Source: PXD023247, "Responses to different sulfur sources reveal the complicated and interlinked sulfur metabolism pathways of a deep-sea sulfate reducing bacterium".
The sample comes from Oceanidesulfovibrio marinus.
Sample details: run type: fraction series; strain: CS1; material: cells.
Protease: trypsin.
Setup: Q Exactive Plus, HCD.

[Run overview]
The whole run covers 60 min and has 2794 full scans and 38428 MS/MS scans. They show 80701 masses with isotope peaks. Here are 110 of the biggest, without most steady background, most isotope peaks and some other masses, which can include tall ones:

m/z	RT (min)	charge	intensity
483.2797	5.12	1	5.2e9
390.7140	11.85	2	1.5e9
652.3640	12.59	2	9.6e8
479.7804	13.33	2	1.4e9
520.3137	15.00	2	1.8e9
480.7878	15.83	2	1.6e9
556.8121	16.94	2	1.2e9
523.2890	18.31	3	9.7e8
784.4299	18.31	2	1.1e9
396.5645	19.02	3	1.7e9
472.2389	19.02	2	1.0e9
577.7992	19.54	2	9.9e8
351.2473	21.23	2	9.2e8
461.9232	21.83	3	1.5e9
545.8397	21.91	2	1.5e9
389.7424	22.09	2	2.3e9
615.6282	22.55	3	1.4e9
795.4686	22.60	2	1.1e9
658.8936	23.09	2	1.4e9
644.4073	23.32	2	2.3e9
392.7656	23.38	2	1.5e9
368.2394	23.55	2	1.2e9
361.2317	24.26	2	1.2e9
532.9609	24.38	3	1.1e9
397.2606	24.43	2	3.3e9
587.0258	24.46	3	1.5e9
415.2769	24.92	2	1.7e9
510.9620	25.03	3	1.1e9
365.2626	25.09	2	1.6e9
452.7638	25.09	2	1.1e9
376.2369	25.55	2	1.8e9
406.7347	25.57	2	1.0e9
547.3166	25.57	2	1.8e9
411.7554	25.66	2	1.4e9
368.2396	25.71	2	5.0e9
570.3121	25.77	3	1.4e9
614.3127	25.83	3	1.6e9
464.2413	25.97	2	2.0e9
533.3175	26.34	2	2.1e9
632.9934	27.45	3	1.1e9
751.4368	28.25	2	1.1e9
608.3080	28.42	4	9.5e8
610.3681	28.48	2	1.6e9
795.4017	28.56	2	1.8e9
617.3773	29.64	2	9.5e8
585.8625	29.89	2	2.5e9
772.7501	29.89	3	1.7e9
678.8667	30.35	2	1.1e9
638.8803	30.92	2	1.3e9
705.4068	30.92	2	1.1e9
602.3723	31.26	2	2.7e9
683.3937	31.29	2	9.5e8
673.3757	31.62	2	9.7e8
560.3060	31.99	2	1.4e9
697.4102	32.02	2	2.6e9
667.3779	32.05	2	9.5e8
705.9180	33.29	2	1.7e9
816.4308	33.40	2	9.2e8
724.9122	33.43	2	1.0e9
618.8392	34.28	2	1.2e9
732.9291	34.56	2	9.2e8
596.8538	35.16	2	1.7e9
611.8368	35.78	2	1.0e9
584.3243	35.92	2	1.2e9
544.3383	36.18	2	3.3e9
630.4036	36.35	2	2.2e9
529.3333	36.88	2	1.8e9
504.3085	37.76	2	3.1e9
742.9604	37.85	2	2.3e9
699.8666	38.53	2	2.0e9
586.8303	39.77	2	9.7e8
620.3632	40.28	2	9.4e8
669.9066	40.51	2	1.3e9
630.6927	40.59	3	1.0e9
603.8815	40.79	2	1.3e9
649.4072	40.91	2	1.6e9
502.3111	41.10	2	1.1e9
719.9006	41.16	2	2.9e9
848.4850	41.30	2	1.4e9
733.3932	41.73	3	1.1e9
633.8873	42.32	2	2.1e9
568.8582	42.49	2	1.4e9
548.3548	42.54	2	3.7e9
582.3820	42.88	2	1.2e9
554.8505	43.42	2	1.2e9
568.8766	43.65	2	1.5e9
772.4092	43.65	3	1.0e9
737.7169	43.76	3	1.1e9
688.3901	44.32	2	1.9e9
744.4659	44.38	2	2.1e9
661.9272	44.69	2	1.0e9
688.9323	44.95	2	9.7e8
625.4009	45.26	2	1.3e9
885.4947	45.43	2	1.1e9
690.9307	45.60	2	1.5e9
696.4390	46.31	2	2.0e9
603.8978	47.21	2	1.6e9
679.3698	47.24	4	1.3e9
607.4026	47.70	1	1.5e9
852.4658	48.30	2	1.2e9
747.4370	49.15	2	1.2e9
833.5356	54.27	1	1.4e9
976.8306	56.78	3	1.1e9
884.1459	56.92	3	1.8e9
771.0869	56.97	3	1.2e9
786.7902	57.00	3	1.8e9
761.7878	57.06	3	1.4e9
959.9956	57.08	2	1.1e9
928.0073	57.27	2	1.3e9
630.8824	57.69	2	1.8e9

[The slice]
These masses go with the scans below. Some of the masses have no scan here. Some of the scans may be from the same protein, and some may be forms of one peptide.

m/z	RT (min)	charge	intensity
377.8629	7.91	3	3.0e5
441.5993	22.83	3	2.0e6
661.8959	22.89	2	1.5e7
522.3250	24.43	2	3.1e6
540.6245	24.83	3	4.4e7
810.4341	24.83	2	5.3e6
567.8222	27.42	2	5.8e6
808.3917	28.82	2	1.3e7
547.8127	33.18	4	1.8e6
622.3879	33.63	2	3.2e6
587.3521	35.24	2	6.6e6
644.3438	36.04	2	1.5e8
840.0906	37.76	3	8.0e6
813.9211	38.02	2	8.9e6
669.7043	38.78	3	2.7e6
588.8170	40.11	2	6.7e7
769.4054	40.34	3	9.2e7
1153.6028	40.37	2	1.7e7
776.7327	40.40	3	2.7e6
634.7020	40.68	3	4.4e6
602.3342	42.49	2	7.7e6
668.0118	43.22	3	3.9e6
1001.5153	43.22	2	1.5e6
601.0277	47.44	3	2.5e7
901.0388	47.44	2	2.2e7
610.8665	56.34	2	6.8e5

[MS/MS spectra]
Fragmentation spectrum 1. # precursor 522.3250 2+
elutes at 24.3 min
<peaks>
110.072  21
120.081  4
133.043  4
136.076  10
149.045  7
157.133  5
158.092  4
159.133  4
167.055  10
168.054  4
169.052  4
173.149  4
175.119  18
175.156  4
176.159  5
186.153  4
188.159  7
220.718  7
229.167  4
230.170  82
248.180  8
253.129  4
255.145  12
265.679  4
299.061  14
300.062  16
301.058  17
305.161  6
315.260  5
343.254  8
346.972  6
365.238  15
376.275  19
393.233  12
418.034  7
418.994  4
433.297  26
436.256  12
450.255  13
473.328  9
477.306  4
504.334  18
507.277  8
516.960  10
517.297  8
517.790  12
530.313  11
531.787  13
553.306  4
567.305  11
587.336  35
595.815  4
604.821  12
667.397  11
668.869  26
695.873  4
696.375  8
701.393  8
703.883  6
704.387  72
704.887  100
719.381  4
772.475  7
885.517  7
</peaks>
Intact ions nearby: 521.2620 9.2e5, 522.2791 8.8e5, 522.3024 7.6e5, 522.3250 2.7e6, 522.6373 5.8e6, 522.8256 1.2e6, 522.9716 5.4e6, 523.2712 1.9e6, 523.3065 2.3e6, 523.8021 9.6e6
Peaks accounted for: {"y1 +R": 175.119, "y7": 701.393, "b1 +(tmt)-I": 343.254, "b6": 772.475, "y1-NH3": 158.092, "y2-NH3": 255.145, "a1": 315.260, "tag ion": 230.170}
Best candidate: (tmt)-ILASASPR (30%)

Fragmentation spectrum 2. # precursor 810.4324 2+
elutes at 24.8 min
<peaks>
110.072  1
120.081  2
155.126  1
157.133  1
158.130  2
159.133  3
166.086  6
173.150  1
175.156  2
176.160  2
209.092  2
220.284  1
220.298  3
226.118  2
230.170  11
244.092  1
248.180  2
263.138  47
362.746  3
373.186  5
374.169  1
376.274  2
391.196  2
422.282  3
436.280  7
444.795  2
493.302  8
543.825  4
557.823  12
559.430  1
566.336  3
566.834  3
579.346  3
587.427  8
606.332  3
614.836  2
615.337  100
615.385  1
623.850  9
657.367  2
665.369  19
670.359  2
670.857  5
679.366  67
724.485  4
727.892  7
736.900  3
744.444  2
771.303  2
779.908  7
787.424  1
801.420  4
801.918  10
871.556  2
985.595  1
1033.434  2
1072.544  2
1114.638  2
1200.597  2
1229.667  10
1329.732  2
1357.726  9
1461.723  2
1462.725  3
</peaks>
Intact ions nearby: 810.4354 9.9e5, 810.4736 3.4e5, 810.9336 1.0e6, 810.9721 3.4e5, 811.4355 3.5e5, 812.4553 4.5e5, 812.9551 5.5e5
Peaks accounted for: {"y1 +F": 166.086, "y2 +P": 263.138, "y3 +Q": 391.196, "y8": 1033.434, "b1 +(tmt)-K(tmt)": 587.427, "b2 +H": 724.485, "b3 +F": 871.556, "b4 +N": 985.595, "b4(2+)": 493.302, "b5 +E": 1114.638, "b5(2+)": 557.823, "b6 +D": 1229.667, "b6(2+)": 615.337, "b7 +Q": 1357.726, "b7(2+)": 679.366, "b8(2+) +P": 727.892, "y3-H2O": 373.186, "y3-NH3": 374.169, "b6-H2O(2+)": 606.332, "b7-H2O(2+)": 670.359, "b7-NH3(2+)": 670.857, "a1": 559.430, "a7": 1329.732, "precursor-H2O(2+)": 801.420, "precursor-NH3(2+)": 801.918, "int(QP)": 226.118, "int(NE)": 244.092, "imm(H)": 110.072, "imm(F)": 120.081, "tag ion": 230.170}
Best candidate: (tmt)-K(tmt)HFNEDQPF (99%)

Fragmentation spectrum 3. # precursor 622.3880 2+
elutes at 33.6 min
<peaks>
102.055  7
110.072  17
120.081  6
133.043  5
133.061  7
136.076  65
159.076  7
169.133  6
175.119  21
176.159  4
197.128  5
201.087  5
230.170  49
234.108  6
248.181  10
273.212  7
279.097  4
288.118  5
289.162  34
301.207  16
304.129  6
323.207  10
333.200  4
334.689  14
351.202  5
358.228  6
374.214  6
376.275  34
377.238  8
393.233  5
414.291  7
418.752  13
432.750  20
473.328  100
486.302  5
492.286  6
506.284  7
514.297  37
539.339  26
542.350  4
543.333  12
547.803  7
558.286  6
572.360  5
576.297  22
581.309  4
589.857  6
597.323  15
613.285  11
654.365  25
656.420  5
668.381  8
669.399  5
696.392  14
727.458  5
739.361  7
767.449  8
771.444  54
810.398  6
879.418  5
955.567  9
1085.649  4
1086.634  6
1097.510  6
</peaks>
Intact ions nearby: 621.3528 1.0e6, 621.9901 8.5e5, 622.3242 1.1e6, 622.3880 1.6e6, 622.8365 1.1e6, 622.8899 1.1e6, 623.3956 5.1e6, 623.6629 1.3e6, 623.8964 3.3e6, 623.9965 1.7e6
Peaks accounted for: {"y1 +K(tmt)": 376.275, "y2 +P": 473.328, "b1 +(tmt)-A": 301.207, "b2 +L": 414.291, "b3 +E": 543.333, "b4 +I": 656.420, "b5 +D": 771.444, "a1": 273.212, "imm(E)": 102.055, "tag ion": 230.170}
Best candidate: (tmt)-ALEIDPK(tmt) (99%)

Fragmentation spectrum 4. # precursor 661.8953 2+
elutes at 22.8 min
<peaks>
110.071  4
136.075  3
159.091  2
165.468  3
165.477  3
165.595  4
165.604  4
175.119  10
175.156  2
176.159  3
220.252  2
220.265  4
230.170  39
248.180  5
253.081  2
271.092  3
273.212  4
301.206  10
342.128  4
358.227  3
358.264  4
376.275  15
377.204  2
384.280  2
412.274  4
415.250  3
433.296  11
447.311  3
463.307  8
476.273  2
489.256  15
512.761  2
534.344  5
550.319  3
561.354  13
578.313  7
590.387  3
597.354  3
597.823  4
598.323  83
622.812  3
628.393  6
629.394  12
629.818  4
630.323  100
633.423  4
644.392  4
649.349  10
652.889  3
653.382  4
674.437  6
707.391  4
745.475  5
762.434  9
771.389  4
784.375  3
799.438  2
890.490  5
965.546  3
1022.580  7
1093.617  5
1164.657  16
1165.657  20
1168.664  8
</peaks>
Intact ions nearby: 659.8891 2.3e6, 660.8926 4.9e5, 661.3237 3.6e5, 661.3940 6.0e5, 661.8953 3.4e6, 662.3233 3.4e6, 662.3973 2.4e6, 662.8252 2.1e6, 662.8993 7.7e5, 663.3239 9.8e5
Peaks accounted for: {"y1 +K(tmt)": 376.275, "y2 +G": 433.296, "y3 +Q": 561.354, "y4 +I": 674.437, "y5 +A": 745.475, "y8 +GGY": 1022.580, "b1 +(tmt)-A": 301.206, "b2 +G": 358.227, "b3 +G": 415.250, "b4 +Y": 578.313, "b5 +A": 649.349, "b6 +I": 762.434, "b7 +Q": 890.490, "y1-H2O": 358.264, "a1": 273.212, "a4": 550.319, "precursor-H2O(2+)": 652.889, "precursor-NH3(2+)": 653.382, "imm(Y)": 136.075, "tag ion": 230.170}
Best candidate: (tmt)-AGGYAIQGK(tmt) (99%)

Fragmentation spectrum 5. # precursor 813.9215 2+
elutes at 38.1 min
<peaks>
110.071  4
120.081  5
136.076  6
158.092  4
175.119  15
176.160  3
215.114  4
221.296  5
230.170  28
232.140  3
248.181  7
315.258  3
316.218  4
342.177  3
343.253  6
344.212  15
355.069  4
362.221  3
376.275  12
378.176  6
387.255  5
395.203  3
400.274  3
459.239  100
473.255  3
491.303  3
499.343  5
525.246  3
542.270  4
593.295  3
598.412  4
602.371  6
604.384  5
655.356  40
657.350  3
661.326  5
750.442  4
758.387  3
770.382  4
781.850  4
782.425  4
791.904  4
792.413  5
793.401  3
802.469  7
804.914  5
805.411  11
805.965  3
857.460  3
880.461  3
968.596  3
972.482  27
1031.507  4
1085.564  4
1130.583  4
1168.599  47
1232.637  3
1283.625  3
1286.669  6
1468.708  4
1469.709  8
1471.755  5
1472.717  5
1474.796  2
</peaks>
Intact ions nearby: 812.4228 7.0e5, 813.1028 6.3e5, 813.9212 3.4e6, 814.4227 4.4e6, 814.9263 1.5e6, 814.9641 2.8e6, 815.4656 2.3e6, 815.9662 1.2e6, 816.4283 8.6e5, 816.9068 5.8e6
Peaks accounted for: {"y1 +R": 175.119, "y2 +G": 232.140, "y3 +Y": 395.203, "y4 +F": 542.270, "y5 +I": 655.356, "y6 +D": 770.382, "y10": 1168.599, "y11 +D": 1283.625, "b1 +(tmt)-N": 344.212, "b2 +D": 459.239, "b5 +PTT": 758.387, "b6 +V": 857.460, "b7 +D": 972.482, "b8 +I": 1085.564, "b9 +F": 1232.637, "y1-NH3": 158.092, "y2-NH3": 215.114, "y3-NH3": 378.176, "y4-NH3": 525.246, "a1": 316.218, "precursor-H2O(2+)": 804.914, "precursor-NH3(2+)": 805.411, "imm(F)": 120.081, "imm(Y)": 136.076, "tag ion": 230.170}
Best candidate: (tmt)-NDPTTVDIFYGR (99%)

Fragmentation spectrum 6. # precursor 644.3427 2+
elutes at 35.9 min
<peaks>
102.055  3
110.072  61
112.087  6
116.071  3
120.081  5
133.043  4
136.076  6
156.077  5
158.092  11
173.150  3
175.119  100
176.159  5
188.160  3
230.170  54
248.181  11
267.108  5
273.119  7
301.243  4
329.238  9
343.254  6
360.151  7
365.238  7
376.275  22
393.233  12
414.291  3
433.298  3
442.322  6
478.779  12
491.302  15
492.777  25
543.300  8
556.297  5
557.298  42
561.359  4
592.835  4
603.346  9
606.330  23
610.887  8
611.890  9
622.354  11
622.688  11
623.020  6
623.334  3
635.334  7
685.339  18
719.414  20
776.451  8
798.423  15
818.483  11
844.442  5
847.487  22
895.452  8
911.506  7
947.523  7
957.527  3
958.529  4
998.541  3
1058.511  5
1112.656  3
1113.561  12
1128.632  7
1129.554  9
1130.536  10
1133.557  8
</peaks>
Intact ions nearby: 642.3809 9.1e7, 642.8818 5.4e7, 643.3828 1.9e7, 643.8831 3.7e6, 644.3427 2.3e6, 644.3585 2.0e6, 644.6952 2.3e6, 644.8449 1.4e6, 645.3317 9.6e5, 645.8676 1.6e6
Peaks accounted for: {"y1 +R": 175.119, "y5": 603.346, "y7 +YE": 895.452, "b1 +(tmt)-Y": 393.233, "b2 +Y": 556.297, "b3 +E": 685.339, "b4 +L": 798.423, "b5 +L": 911.506, "b6 +S": 998.541, "b7 +D": 1113.561, "y1-NH3": 158.092, "y2-NH3": 273.119, "y3-NH3": 360.151, "a1": 365.238, "precursor-H2O(2+)": 635.334, "imm(E)": 102.055, "imm(R-NH3)": 112.087, "imm(Y)": 136.076, "tag ion": 230.170}
Best candidate: (tmt)-YYELLSDR (99%)

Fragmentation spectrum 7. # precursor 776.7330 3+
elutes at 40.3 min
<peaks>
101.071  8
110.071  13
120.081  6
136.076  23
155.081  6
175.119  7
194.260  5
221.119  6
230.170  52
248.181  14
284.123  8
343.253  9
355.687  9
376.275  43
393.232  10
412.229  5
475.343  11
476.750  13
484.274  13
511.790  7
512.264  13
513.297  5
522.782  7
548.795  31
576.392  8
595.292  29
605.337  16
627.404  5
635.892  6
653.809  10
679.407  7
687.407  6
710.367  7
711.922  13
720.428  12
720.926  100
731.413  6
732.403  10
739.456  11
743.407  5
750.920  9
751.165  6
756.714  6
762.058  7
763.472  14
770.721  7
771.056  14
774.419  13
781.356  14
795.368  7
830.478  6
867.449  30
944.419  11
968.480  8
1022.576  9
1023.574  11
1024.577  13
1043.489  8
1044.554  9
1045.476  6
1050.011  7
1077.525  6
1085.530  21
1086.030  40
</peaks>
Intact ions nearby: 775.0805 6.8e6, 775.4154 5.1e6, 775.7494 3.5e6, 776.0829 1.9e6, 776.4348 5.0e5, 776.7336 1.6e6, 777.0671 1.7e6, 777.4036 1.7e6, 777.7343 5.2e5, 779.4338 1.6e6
Peaks accounted for: {"y1 +K(tmt)": 376.275, "y2 +V": 475.343, "y3 +T": 576.392, "y4 +Y": 739.456, "y7 +PGE(na)": 1044.554, "y7(2+)": 522.782, "y11(2+)": 774.419, "y13(2+) +GE": 867.449, "y15(2+) +SD": 968.480, "b1 +(tmt)-Y": 393.232, "b3 +SD": 595.292, "b5 +GE": 781.356, "b6 +Y": 944.419, "b7 +V": 1043.489, "precursor-H2O(3+)": 770.721, "precursor-NH3(3+)": 771.056, "imm(Q)": 101.071, "imm(Y)": 136.076, "tag ion": 230.170}
Best candidate: (tmt)-YSDGEYVLQPGEYTVK(tmt) plus a sodium ion in place of a proton (+21.982 Da), site not determined (90%)

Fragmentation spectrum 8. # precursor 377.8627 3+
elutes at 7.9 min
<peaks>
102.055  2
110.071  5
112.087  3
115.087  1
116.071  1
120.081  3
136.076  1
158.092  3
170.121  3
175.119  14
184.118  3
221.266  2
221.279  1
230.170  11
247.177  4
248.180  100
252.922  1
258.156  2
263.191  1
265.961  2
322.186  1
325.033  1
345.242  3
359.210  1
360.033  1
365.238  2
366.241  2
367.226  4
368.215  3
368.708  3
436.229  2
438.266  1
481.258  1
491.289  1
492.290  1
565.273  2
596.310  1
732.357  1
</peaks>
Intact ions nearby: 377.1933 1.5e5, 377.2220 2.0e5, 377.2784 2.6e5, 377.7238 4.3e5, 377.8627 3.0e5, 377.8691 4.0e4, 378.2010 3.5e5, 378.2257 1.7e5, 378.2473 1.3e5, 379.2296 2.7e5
Peaks accounted for: {"y1 +R": 175.119, "y2 +F": 322.186, "y3 +N": 436.229, "y4 +E": 565.273, "b1 +(tmt)-H": 367.226, "b1(2+)": 184.118, "b2 +A": 438.266, "y1-NH3": 158.092, "imm(E)": 102.055, "imm(H)": 110.071, "imm(R-NH3)": 112.087, "imm(F)": 120.081, "tag ion": 230.170}
Best candidate: (tmt)-HAEENFR (99%)

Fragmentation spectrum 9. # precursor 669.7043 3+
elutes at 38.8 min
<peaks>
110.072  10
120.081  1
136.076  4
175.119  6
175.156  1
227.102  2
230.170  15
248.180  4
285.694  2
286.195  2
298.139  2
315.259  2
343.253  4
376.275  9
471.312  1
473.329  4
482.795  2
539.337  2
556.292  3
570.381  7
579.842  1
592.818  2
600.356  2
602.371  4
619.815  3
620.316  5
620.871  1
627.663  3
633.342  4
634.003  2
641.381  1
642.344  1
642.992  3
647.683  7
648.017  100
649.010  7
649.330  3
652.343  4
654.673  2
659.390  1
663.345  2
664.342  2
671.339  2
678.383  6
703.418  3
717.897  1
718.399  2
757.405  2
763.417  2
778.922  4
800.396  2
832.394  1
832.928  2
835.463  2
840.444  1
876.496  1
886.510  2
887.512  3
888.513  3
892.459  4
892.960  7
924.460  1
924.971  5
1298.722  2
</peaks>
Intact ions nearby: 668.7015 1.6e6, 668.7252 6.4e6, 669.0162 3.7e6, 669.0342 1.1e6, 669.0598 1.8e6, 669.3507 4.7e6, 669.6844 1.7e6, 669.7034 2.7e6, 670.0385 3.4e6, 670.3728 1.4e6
Peaks accounted for: nothing assigned
Best candidate: none found

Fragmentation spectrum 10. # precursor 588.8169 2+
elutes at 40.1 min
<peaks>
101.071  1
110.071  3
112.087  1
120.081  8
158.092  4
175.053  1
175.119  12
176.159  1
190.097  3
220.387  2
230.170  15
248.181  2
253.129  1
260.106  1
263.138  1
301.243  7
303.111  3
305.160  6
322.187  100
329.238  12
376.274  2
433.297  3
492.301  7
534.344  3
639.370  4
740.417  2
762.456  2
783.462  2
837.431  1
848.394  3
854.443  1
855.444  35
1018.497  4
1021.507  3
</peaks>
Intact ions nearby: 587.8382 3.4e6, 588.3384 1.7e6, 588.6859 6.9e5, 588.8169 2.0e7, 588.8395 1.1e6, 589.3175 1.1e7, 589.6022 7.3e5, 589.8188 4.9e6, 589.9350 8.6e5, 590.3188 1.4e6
Peaks accounted for: {"y1 +R": 175.119, "y2 +F": 322.187, "y6": 848.394, "b1 +(tmt)-V": 329.238, "b2 +Y": 492.301, "b3 +F": 639.370, "b4 +T": 740.417, "b5 +D": 855.444, "y1-NH3": 158.092, "y2-NH3": 305.160, "b5-H2O": 837.431, "a1": 301.243, "imm(R-NH3)": 112.087, "imm(F)": 120.081, "tag ion": 230.170}
Best candidate: (tmt)-VYFTDFR (99%)

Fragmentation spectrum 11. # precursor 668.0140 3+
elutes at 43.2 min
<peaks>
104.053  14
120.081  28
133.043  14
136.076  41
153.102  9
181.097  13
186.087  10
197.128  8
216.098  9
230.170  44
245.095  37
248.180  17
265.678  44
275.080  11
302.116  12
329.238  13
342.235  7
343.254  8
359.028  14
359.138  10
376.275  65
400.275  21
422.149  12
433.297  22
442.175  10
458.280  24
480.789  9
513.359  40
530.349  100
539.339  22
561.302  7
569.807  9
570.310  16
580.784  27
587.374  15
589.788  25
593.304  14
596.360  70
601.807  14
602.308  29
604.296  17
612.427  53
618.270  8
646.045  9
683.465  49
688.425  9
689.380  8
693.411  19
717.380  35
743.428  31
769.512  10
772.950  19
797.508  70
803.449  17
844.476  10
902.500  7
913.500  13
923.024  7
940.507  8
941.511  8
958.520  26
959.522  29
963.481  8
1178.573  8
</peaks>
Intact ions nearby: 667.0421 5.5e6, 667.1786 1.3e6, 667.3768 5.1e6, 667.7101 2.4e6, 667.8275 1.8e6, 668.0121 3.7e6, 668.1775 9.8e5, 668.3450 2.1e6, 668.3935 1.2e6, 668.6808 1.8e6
Peaks accounted for: {"y1 +K(tmt)": 376.275, "y2 +G": 433.297, "y3 +P": 530.349, "y3(2+)": 265.678, "y4 +Y": 693.411, "b3 +(tmt)-PFL": 587.374, "b4 +T": 688.425, "b5 +D": 803.449, "b6 +C(cam)": 963.481, "b8 +NT": 1178.573, "imm(M)": 104.053, "imm(F)": 120.081, "imm(C(cam))": 133.043, "imm(Y)": 136.076, "tag ion": 230.170}
Best candidate: (tmt)-PFLTDC(cam)NTMYPGK(tmt) (99%)

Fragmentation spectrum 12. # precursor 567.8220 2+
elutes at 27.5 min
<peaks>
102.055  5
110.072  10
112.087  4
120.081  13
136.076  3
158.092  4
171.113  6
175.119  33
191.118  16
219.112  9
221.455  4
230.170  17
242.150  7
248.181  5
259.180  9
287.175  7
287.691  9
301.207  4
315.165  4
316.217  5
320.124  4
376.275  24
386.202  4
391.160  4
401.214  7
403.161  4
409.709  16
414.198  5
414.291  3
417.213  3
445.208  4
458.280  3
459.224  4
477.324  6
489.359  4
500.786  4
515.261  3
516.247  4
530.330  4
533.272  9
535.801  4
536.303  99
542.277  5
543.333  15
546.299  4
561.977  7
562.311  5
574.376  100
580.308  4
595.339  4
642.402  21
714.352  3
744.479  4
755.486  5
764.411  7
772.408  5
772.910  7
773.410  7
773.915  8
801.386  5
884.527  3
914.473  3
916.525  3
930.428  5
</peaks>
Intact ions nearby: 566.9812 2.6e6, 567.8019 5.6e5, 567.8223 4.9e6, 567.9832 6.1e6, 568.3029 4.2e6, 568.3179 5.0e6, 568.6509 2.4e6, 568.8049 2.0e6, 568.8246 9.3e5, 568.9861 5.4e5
Peaks accounted for: {"y1 +K(tmt)": 376.275, "y2 +T": 477.324, "y3 +P": 574.376, "y5 +GL": 744.479, "y7 +GD": 916.525, "b2 +AF": 219.112, "b4 +GD": 391.160, "a2": 191.118, "int(FGD)": 320.124, "imm(F)": 120.081, "tag ion": 230.170}
Best candidate: AFGDGLPTK(tmt) (98%)

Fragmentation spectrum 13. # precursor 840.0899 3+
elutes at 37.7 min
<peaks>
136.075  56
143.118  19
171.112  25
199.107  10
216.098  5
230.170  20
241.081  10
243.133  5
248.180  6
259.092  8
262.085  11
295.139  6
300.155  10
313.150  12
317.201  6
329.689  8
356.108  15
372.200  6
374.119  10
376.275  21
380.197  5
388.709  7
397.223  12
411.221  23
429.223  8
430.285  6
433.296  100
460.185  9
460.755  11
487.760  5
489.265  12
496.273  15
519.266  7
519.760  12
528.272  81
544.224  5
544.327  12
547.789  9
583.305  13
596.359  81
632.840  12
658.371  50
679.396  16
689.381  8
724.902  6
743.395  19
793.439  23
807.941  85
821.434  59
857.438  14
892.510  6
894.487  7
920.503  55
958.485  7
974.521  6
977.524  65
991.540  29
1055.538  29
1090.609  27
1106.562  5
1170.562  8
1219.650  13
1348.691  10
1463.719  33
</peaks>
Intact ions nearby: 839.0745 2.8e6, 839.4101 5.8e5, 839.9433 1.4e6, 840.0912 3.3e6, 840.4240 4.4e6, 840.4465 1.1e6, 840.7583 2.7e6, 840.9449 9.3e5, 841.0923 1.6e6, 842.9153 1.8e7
Peaks accounted for: {"y1 +K(tmt)": 376.275, "y2 +G": 433.296, "y3 +Y": 596.359, "y4 +M(ox)": 743.395, "y4(2+)": 372.200, "y5 +N": 857.438, "y5(2+)": 429.223, "y6 +T": 958.485, "y7 +P": 1055.538, "y7(2+)": 528.272, "y8 +D": 1170.562, "b1 +(tmt)-S": 317.201, "b2 +L": 430.285, "b3 +N": 544.327, "b4 +N": 658.371, "b5 +Y": 821.434, "b6 +V": 920.503, "b7 +G": 977.524, "b8 +I": 1090.609, "b9 +E": 1219.650, "b10 +E": 1348.691, "b11 +D": 1463.719, "y4-CH4SO": 679.396, "y5-CH4SO(2+)": 397.223, "y6-CH4SO": 894.487, "y7-CH4SO": 991.540, "y7-CH4SO(2+)": 496.273, "y7-H2O(2+)": 519.266, "y7-NH3(2+)": 519.760, "y8-CH4SO": 1106.562, "a5": 793.439, "a6": 892.510, "int(GI-CO)": 143.118, "int(GI)": 171.112, "int(PT)": 199.107, "int(TN)": 216.098, "int(EE-H2O)": 241.081, "int(IE)": 243.133, "int(EE)": 259.092, "int(NM(ox))": 262.085, "int(PTN-H2O)": 295.139, "int(GIE)": 300.155, "int(PTN)": 313.150, "int(EED-H2O)": 356.108, "int(EED)": 374.119, "int(PTNM(ox))": 460.185, "imm(Y)": 136.075, "tag ion": 230.170}
Best candidate: (tmt)-SLNNYVGIEEDPTNM(ox)YGK(tmt) (99%)

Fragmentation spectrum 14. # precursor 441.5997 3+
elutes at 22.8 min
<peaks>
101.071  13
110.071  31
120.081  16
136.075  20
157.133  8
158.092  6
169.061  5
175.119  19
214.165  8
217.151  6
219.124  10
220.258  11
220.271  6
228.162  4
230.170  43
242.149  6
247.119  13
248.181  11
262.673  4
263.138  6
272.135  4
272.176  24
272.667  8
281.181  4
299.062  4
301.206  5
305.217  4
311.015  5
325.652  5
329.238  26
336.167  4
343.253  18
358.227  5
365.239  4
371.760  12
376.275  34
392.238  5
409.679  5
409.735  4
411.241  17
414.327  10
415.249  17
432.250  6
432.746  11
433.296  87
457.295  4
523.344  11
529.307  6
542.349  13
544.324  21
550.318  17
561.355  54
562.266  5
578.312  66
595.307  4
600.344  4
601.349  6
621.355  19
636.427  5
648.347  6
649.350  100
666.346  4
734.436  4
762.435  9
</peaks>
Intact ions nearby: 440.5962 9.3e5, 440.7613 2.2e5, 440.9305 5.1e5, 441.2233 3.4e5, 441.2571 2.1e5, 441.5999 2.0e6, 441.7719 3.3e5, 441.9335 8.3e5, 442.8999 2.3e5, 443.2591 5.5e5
The same neutral mass as scan 4, at another charge and at about the same time. Recurring here: that scan's b2, b3, b4, b5, b6, y1, y2 and y3.
Peaks accounted for: {"y1 +K(tmt)": 376.275, "y2 +G": 433.296, "y2(2+)": 217.151, "y3 +Q": 561.355, "y3(2+)": 281.181, "b1 +(tmt)-A": 301.206, "b2 +G": 358.227, "b3 +G": 415.249, "b4 +Y": 578.312, "b5 +A": 649.350, "b6 +I": 762.435, "y3-NH3": 544.324, "y3-NH3(2+)": 272.667, "a4": 550.318, "a5": 621.355, "a6": 734.436, "int(IQ)": 242.149, "imm(Q)": 101.071, "imm(Y)": 136.075, "tag ion": 230.170}
Best candidate: (tmt)-AGGYAIQGK(tmt) (99%)

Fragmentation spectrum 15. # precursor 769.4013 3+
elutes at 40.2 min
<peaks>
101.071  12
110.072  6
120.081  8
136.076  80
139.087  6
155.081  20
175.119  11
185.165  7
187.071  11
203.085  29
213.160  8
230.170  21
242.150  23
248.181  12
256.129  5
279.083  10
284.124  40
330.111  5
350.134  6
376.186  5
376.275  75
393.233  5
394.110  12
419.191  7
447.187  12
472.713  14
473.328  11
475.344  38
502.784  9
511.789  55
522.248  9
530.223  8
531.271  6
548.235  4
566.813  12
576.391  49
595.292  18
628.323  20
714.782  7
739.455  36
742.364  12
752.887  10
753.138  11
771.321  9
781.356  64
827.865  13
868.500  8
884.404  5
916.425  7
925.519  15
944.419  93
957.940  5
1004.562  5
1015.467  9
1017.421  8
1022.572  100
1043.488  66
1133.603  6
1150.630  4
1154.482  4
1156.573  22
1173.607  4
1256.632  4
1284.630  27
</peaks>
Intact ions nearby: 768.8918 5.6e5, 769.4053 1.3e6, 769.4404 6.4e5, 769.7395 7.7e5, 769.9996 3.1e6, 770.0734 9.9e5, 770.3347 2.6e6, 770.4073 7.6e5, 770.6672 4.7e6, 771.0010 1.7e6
Compared with scan 7, the neutral mass is about 22.00 Da lighter. The peaks in common include that scan's b3, b5, b6, b7, y1, y2, y3 and y4. Shifted by that mass, divided by the ion's charge: scan 7's y7 to 1022.572, y7(2+) to 511.789.
Peaks accounted for: {"y1 +K(tmt)": 376.275, "y2 +V": 475.344, "y3 +T": 576.391, "y4 +Y": 739.455, "y5 +E": 868.500, "y6 +G": 925.519, "y7 +P": 1022.572, "y7(2+)": 511.789, "y8 +Q": 1150.630, "b1 +(tmt)-Y": 393.233, "b3 +SD": 595.292, "b5 +GE": 781.356, "b6 +Y": 944.419, "b7 +V": 1043.488, "b8 +L": 1156.573, "b9 +Q": 1284.630, "y7-H2O": 1004.562, "y7-H2O(2+)": 502.784, "y8-NH3": 1133.603, "y8-H2O(2+)": 566.813, "a6": 916.425, "a9": 1256.632, "int(PG)": 155.081, "int(VL-CO)": 185.165, "int(GE)": 187.071, "int(VL)": 213.160, "int(LQ)": 242.150, "int(PGE)": 284.124, "int(GEY)": 350.134, "int(PGEY)": 447.187, "int(PGEYT)": 548.235, "imm(Q)": 101.071, "imm(Y)": 136.076, "tag ion": 230.170}
Best candidate: (tmt)-YSDGEYVLQPGEYTVK(tmt) (99%)

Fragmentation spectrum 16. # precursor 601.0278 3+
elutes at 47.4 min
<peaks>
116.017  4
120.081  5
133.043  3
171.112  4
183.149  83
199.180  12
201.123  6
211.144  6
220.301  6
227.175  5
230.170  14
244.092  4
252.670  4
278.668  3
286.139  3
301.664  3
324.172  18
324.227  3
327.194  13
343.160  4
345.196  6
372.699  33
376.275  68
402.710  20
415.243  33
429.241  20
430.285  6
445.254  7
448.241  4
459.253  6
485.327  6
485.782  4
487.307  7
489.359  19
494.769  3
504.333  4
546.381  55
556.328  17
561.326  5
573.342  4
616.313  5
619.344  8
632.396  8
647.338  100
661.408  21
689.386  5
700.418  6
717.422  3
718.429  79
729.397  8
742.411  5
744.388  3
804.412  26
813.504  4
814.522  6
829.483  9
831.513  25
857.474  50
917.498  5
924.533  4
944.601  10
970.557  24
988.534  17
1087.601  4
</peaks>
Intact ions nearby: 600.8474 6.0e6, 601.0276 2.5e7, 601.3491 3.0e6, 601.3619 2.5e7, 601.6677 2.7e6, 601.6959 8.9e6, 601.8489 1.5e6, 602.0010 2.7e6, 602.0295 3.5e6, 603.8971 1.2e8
Peaks accounted for: {"y1 +K(tmt)": 376.275, "y2 +L": 489.359, "y3 +G": 546.381, "y4 +D": 661.408, "y5 +G": 718.429, "y6 +I": 831.513, "y7 +L": 944.601, "b2 +(tmt)-TV": 430.285, "b3 +G": 487.307, "b4 +C(cam)": 647.338, "b5 +P": 744.388, "b6 +I": 857.474, "b7 +L": 970.557, "y5-H2O": 700.418, "y6-H2O": 813.504, "a4": 619.344, "a6": 829.483, "int(IG)": 171.112, "int(PI-CO)": 183.149, "int(IL-CO)": 199.180, "int(PI)": 211.144, "int(IL)": 227.175, "int(IGD)": 286.139, "int(PIL)": 324.227, "int(IGDG)": 343.160, "imm(C(cam))": 133.043, "tag ion": 230.170}
Best candidate: (tmt)-TVGC(cam)PILIGDGLK(tmt) (99%)

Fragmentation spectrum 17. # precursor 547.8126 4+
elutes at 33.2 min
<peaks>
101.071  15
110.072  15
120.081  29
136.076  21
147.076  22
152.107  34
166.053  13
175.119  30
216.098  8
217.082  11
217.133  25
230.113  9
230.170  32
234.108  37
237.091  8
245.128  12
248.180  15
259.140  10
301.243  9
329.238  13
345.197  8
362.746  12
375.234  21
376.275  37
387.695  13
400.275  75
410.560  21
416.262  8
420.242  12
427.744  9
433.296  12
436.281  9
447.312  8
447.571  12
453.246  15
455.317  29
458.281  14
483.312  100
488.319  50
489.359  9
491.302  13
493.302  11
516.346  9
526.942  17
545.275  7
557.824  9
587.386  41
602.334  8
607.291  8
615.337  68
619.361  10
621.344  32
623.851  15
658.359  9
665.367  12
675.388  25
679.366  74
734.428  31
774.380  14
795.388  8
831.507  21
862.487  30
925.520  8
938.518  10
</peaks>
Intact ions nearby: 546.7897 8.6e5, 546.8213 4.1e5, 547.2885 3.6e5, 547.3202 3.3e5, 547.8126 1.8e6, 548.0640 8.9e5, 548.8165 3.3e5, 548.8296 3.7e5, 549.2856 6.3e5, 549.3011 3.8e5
Compared with scan 2, the neutral mass is about 568.37 Da heavier. Shared peaks include that scan's b4(2+), b5(2+), b6(2+) and b7(2+). Moved by the same mass: that scan's y2 to 831.507 (y7 here).
Peaks accounted for: {"y1 +R": 175.119, "y3 +VT": 375.234, "y4 +L": 488.319, "y5 +V": 587.386, "y7 +PF": 831.507, "b2(2+) +(tmt)-K(tmt)H": 362.746, "b3(2+) +F": 436.281, "b4(2+) +N": 493.302, "b5(2+) +E": 557.824, "b6(2+) +D": 615.337, "b6(3+)": 410.560, "b7(2+) +Q": 679.366, "b7(3+)": 453.246, "y2-NH3": 259.140, "imm(Q)": 101.071, "imm(H)": 110.072, "imm(F)": 120.081, "tag ion": 230.170}
Best candidate: (tmt)-K(tmt)HFNEDQPFVLVTR (99%)

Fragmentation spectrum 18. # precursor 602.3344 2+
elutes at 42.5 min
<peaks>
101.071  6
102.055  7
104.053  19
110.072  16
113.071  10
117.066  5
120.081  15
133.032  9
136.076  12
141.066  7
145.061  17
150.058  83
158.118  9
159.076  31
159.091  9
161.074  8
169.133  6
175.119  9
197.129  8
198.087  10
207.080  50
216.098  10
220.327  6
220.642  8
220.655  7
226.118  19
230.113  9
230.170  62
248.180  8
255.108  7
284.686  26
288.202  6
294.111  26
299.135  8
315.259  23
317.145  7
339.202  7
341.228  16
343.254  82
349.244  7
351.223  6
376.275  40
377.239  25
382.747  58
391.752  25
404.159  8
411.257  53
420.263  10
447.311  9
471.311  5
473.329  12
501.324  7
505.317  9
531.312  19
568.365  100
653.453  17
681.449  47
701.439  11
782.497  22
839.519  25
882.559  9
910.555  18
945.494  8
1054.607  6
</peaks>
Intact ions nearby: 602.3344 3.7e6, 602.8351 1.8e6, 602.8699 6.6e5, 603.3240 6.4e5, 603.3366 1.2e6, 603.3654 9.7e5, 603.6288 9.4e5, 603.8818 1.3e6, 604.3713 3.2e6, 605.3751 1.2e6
Peaks accounted for: {"y1 +M": 150.058, "y2 +G": 207.080, "y3 +S": 294.111, "b1 +(tmt)-I": 343.254, "b3 +PQ": 568.365, "b4 +I": 681.449, "b5 +T": 782.497, "b6 +G": 839.519, "b7 +A": 910.555, "b9 +SG": 1054.607, "y5-H2O": 404.159, "a1": 315.259, "a4": 653.453, "a7": 882.559, "int(SG-CO)": 117.066, "int(TG-H2O)": 141.066, "int(SG)": 145.061, "int(TG)": 159.076, "int(GAS-H2O)": 198.087, "int(GAS)": 216.098, "int(PQ)": 226.118, "int(TGA)": 230.113, "int(TGAS)": 317.145, "int(PQI)": 339.202, "imm(Q)": 101.071, "imm(M)": 104.053, "tag ion": 230.170}
Best candidate: (tmt)-IPQITGASGM (99%)

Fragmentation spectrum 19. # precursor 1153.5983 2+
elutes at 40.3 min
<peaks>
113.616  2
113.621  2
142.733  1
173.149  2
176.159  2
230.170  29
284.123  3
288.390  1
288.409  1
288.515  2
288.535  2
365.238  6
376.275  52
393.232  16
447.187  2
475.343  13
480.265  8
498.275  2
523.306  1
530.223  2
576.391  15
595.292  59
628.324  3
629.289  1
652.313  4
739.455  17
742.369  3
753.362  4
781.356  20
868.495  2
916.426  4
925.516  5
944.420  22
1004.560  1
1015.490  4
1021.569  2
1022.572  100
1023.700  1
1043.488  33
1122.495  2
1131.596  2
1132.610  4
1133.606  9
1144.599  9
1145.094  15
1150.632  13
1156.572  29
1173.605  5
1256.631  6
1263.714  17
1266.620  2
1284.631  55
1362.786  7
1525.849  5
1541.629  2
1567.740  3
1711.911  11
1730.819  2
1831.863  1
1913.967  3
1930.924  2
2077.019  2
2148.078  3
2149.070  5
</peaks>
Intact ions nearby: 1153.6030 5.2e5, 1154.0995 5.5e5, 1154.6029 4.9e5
The same neutral mass as scan 15, in a different charge state and at about the same time. Recurring here: that scan's y1, y2, y3, y4, y5, y6, y7 and y8.
Peaks accounted for: {"y1 +K(tmt)": 376.275, "y2 +V": 475.343, "y3 +T": 576.391, "y4 +Y": 739.455, "y5 +E": 868.495, "y6 +G": 925.516, "y7 +P": 1022.572, "y8 +Q": 1150.632, "y9 +L": 1263.714, "y10 +V": 1362.786, "y11 +Y": 1525.849, "y13 +GE": 1711.911, "y15 +SD": 1913.967, "b1 +(tmt)-Y": 393.232, "b2 +S": 480.265, "b3 +D": 595.292, "b4 +G": 652.313, "b5 +E": 781.356, "b6 +Y": 944.420, "b7 +V": 1043.488, "b8 +L": 1156.572, "b9 +Q": 1284.631, "b12 +PGE": 1567.740, "b13 +Y": 1730.819, "b14 +T": 1831.863, "b15 +V": 1930.924, "y7-H2O": 1004.560, "y8-H2O": 1132.610, "y8-NH3": 1133.606, "b9-H2O": 1266.620, "a1": 365.238, "a5": 753.362, "a6": 916.426, "a7": 1015.490, "a9": 1256.631, "precursor-H2O(2+)": 1144.599, "precursor-NH3(2+)": 1145.094, "int(PGE)": 284.123, "int(PGEY)": 447.187, "tag ion": 230.170}
Best candidate: (tmt)-YSDGEYVLQPGEYTVK(tmt) (99%)

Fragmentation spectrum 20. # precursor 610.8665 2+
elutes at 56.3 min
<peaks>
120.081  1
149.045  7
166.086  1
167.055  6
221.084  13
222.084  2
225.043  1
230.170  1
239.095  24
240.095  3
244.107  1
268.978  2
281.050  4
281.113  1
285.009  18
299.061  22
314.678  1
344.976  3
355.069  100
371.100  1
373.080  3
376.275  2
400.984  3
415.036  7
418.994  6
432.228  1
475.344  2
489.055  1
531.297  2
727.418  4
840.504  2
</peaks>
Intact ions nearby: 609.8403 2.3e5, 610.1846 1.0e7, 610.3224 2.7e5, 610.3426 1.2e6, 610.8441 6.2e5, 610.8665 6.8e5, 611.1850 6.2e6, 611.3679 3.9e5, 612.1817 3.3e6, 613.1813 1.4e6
Peaks accounted for: nothing assigned
Best candidate: not identified

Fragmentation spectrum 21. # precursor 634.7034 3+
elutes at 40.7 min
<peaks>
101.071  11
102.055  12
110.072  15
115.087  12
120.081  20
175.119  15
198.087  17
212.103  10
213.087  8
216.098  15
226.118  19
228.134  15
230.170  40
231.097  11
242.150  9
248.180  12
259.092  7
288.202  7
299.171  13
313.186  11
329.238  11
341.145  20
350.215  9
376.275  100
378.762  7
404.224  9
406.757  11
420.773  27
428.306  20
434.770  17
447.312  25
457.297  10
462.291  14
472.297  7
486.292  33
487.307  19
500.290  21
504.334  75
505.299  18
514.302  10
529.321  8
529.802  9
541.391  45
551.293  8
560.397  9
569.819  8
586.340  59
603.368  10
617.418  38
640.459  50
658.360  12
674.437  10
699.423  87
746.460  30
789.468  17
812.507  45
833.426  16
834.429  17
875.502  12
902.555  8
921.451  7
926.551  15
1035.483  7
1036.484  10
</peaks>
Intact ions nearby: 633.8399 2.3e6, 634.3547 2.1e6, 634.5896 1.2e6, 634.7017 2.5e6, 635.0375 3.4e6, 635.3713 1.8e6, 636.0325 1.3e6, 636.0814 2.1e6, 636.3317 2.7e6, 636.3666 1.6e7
Peaks accounted for: {"y1 +K(tmt)": 376.275, "y2 +Q": 504.334, "y3 +L": 617.418, "y4 +E": 746.460, "y5 +E": 875.502, "b3 +(tmt)-GAV": 457.297, "b4 +E": 586.340, "b5 +I": 699.423, "b6 +I": 812.507, "b7 +N": 926.551, "y2-NH3": 487.307, "imm(Q)": 101.071, "imm(E)": 102.055, "tag ion": 230.170}
Best candidate: (tmt)-GAVEIINTEELQK(tmt) (99%)
Likely interfering peptide: (tmt)-VVIVPQDSPNAFATGR (3+, m/z 634.02): y1 175.119, y4 404.224, b2 428.306, b3 541.391, y5 551.293, b4 640.459, y8 833.426, y10 1035.483

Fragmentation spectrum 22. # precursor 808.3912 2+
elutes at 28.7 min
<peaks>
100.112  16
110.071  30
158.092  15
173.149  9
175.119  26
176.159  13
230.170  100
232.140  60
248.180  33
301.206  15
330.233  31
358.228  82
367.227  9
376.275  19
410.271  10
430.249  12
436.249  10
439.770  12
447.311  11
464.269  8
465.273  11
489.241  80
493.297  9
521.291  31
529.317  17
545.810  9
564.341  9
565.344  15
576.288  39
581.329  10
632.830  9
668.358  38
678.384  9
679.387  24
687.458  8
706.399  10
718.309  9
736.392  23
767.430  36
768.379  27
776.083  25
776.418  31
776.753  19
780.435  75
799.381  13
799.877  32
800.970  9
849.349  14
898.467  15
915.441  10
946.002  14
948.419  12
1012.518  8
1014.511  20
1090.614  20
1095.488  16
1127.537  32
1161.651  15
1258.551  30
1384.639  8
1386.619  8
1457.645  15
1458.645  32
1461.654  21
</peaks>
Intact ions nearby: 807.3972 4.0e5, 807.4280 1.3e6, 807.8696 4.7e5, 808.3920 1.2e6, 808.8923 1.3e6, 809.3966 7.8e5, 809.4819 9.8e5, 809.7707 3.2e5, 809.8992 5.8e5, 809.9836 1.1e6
Peaks accounted for: {"y1 +R": 175.119, "y2 +G": 232.140, "y4 +QE": 489.241, "y6 +ND": 718.309, "y7 +M": 849.349, "y8 +V": 948.419, "y9 +F": 1095.488, "y10 +Y": 1258.551, "b1 +(tmt)-Q": 358.228, "b2 +Y": 521.291, "b3 +F": 668.358, "b4 +V": 767.430, "b5 +M": 898.467, "b6 +N": 1012.518, "b7 +D": 1127.537, "b9 +QE": 1384.639, "y1-NH3": 158.092, "a1": 330.233, "a2": 493.297, "precursor-H2O(2+)": 799.381, "precursor-NH3(2+)": 799.877, "tag ion": 230.170}
Best candidate: (tmt)-QYFVMNDQEGR (99%)

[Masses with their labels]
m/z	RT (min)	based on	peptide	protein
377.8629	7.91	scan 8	(tmt)-HAEENFR	tyrS
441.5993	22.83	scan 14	(tmt)-AGGYAIQGK(tmt)	maf
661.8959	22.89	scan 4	(tmt)-AGGYAIQGK(tmt)	maf
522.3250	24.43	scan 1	(tmt)-ILASASPR (only a guess)	maf, if the peptide is right
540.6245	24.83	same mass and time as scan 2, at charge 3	(tmt)-K(tmt)HFNEDQPF	DUF3574 domain-containing protein (A0ABX6NKC9)
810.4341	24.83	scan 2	(tmt)-K(tmt)HFNEDQPF	DUF3574 domain-containing protein (A0ABX6NKC9)
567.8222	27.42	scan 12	AFGDGLPTK(tmt)	4Fe-4S ferredoxin (A0A6P1ZBW3)
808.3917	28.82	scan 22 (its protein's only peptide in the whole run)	(tmt)-QYFVMNDQEGR	Uncharacterized protein (A0A6P1ZPQ0) (rests on one peptide)
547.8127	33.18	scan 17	(tmt)-K(tmt)HFNEDQPFVLVTR	DUF3574 domain-containing protein (A0ABX6NKC9)
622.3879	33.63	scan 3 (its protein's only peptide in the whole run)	(tmt)-ALEIDPK(tmt)	Uncharacterized protein (A0A6P1ZE14) (rests on one peptide)
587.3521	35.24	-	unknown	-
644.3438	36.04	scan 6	(tmt)-YYELLSDR	tyrS
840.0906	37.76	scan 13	(tmt)-SLNNYVGIEEDPTNM(ox)YGK(tmt)	tyrS
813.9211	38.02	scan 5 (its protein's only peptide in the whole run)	(tmt)-NDPTTVDIFYGR	Uncharacterized protein (A0ABX6NHU8) (rests on one peptide)
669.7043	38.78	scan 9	unknown	-
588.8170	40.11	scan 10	(tmt)-VYFTDFR	4Fe-4S ferredoxin (A0A6P1ZBW3)
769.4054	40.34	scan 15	(tmt)-YSDGEYVLQPGEYTVK(tmt)	tyrS
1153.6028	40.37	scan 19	(tmt)-YSDGEYVLQPGEYTVK(tmt)	tyrS
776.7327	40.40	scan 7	(tmt)-YSDGEYVLQPGEYTVK(tmt), carrying a sodium ion in place of a proton (+21.982 Da) at an undetermined site	tyrS
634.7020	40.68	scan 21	(tmt)-GAVEIINTEELQK(tmt)	tyrS
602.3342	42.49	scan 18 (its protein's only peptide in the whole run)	(tmt)-IPQITGASGM	Rho termination factor, N-terminal domain (A0A6P1ZP84) (rests on one peptide)
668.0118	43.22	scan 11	(tmt)-PFLTDC(cam)NTMYPGK(tmt)	4Fe-4S ferredoxin (A0A6P1ZBW3)
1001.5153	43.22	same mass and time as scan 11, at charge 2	(tmt)-PFLTDC(cam)NTMYPGK(tmt)	4Fe-4S ferredoxin (A0A6P1ZBW3)
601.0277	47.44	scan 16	(tmt)-TVGC(cam)PILIGDGLK(tmt)	4Fe-4S ferredoxin (A0A6P1ZBW3)
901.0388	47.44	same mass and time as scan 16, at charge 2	(tmt)-TVGC(cam)PILIGDGLK(tmt)	4Fe-4S ferredoxin (A0A6P1ZBW3)
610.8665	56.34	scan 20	unknown	-

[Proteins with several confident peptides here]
- Scans 2 and 17: 2 peptides of DUF3574 domain-containing protein (E8L03_19990, A0ABX6NKC9). These scans cover residues 130-143 of its 149 residues.
- Scans 6, 7, 8, 13, 15, 19 and 21: 5 peptides of Tyrosine--tRNA ligase (tyrS, A0A6P1ZFN9). These scans cover residues 7-19, 223-240, 252-259, 301-307 and 364-379 of its 391 residues.
- Scans 10, 11, 12 and 16: 4 peptides of 4Fe-4S ferredoxin (DQK91_18085, A0A6P1ZBW3). These scans cover residues 6-12, 15-23, 77-89 and 109-121 of its 377 residues.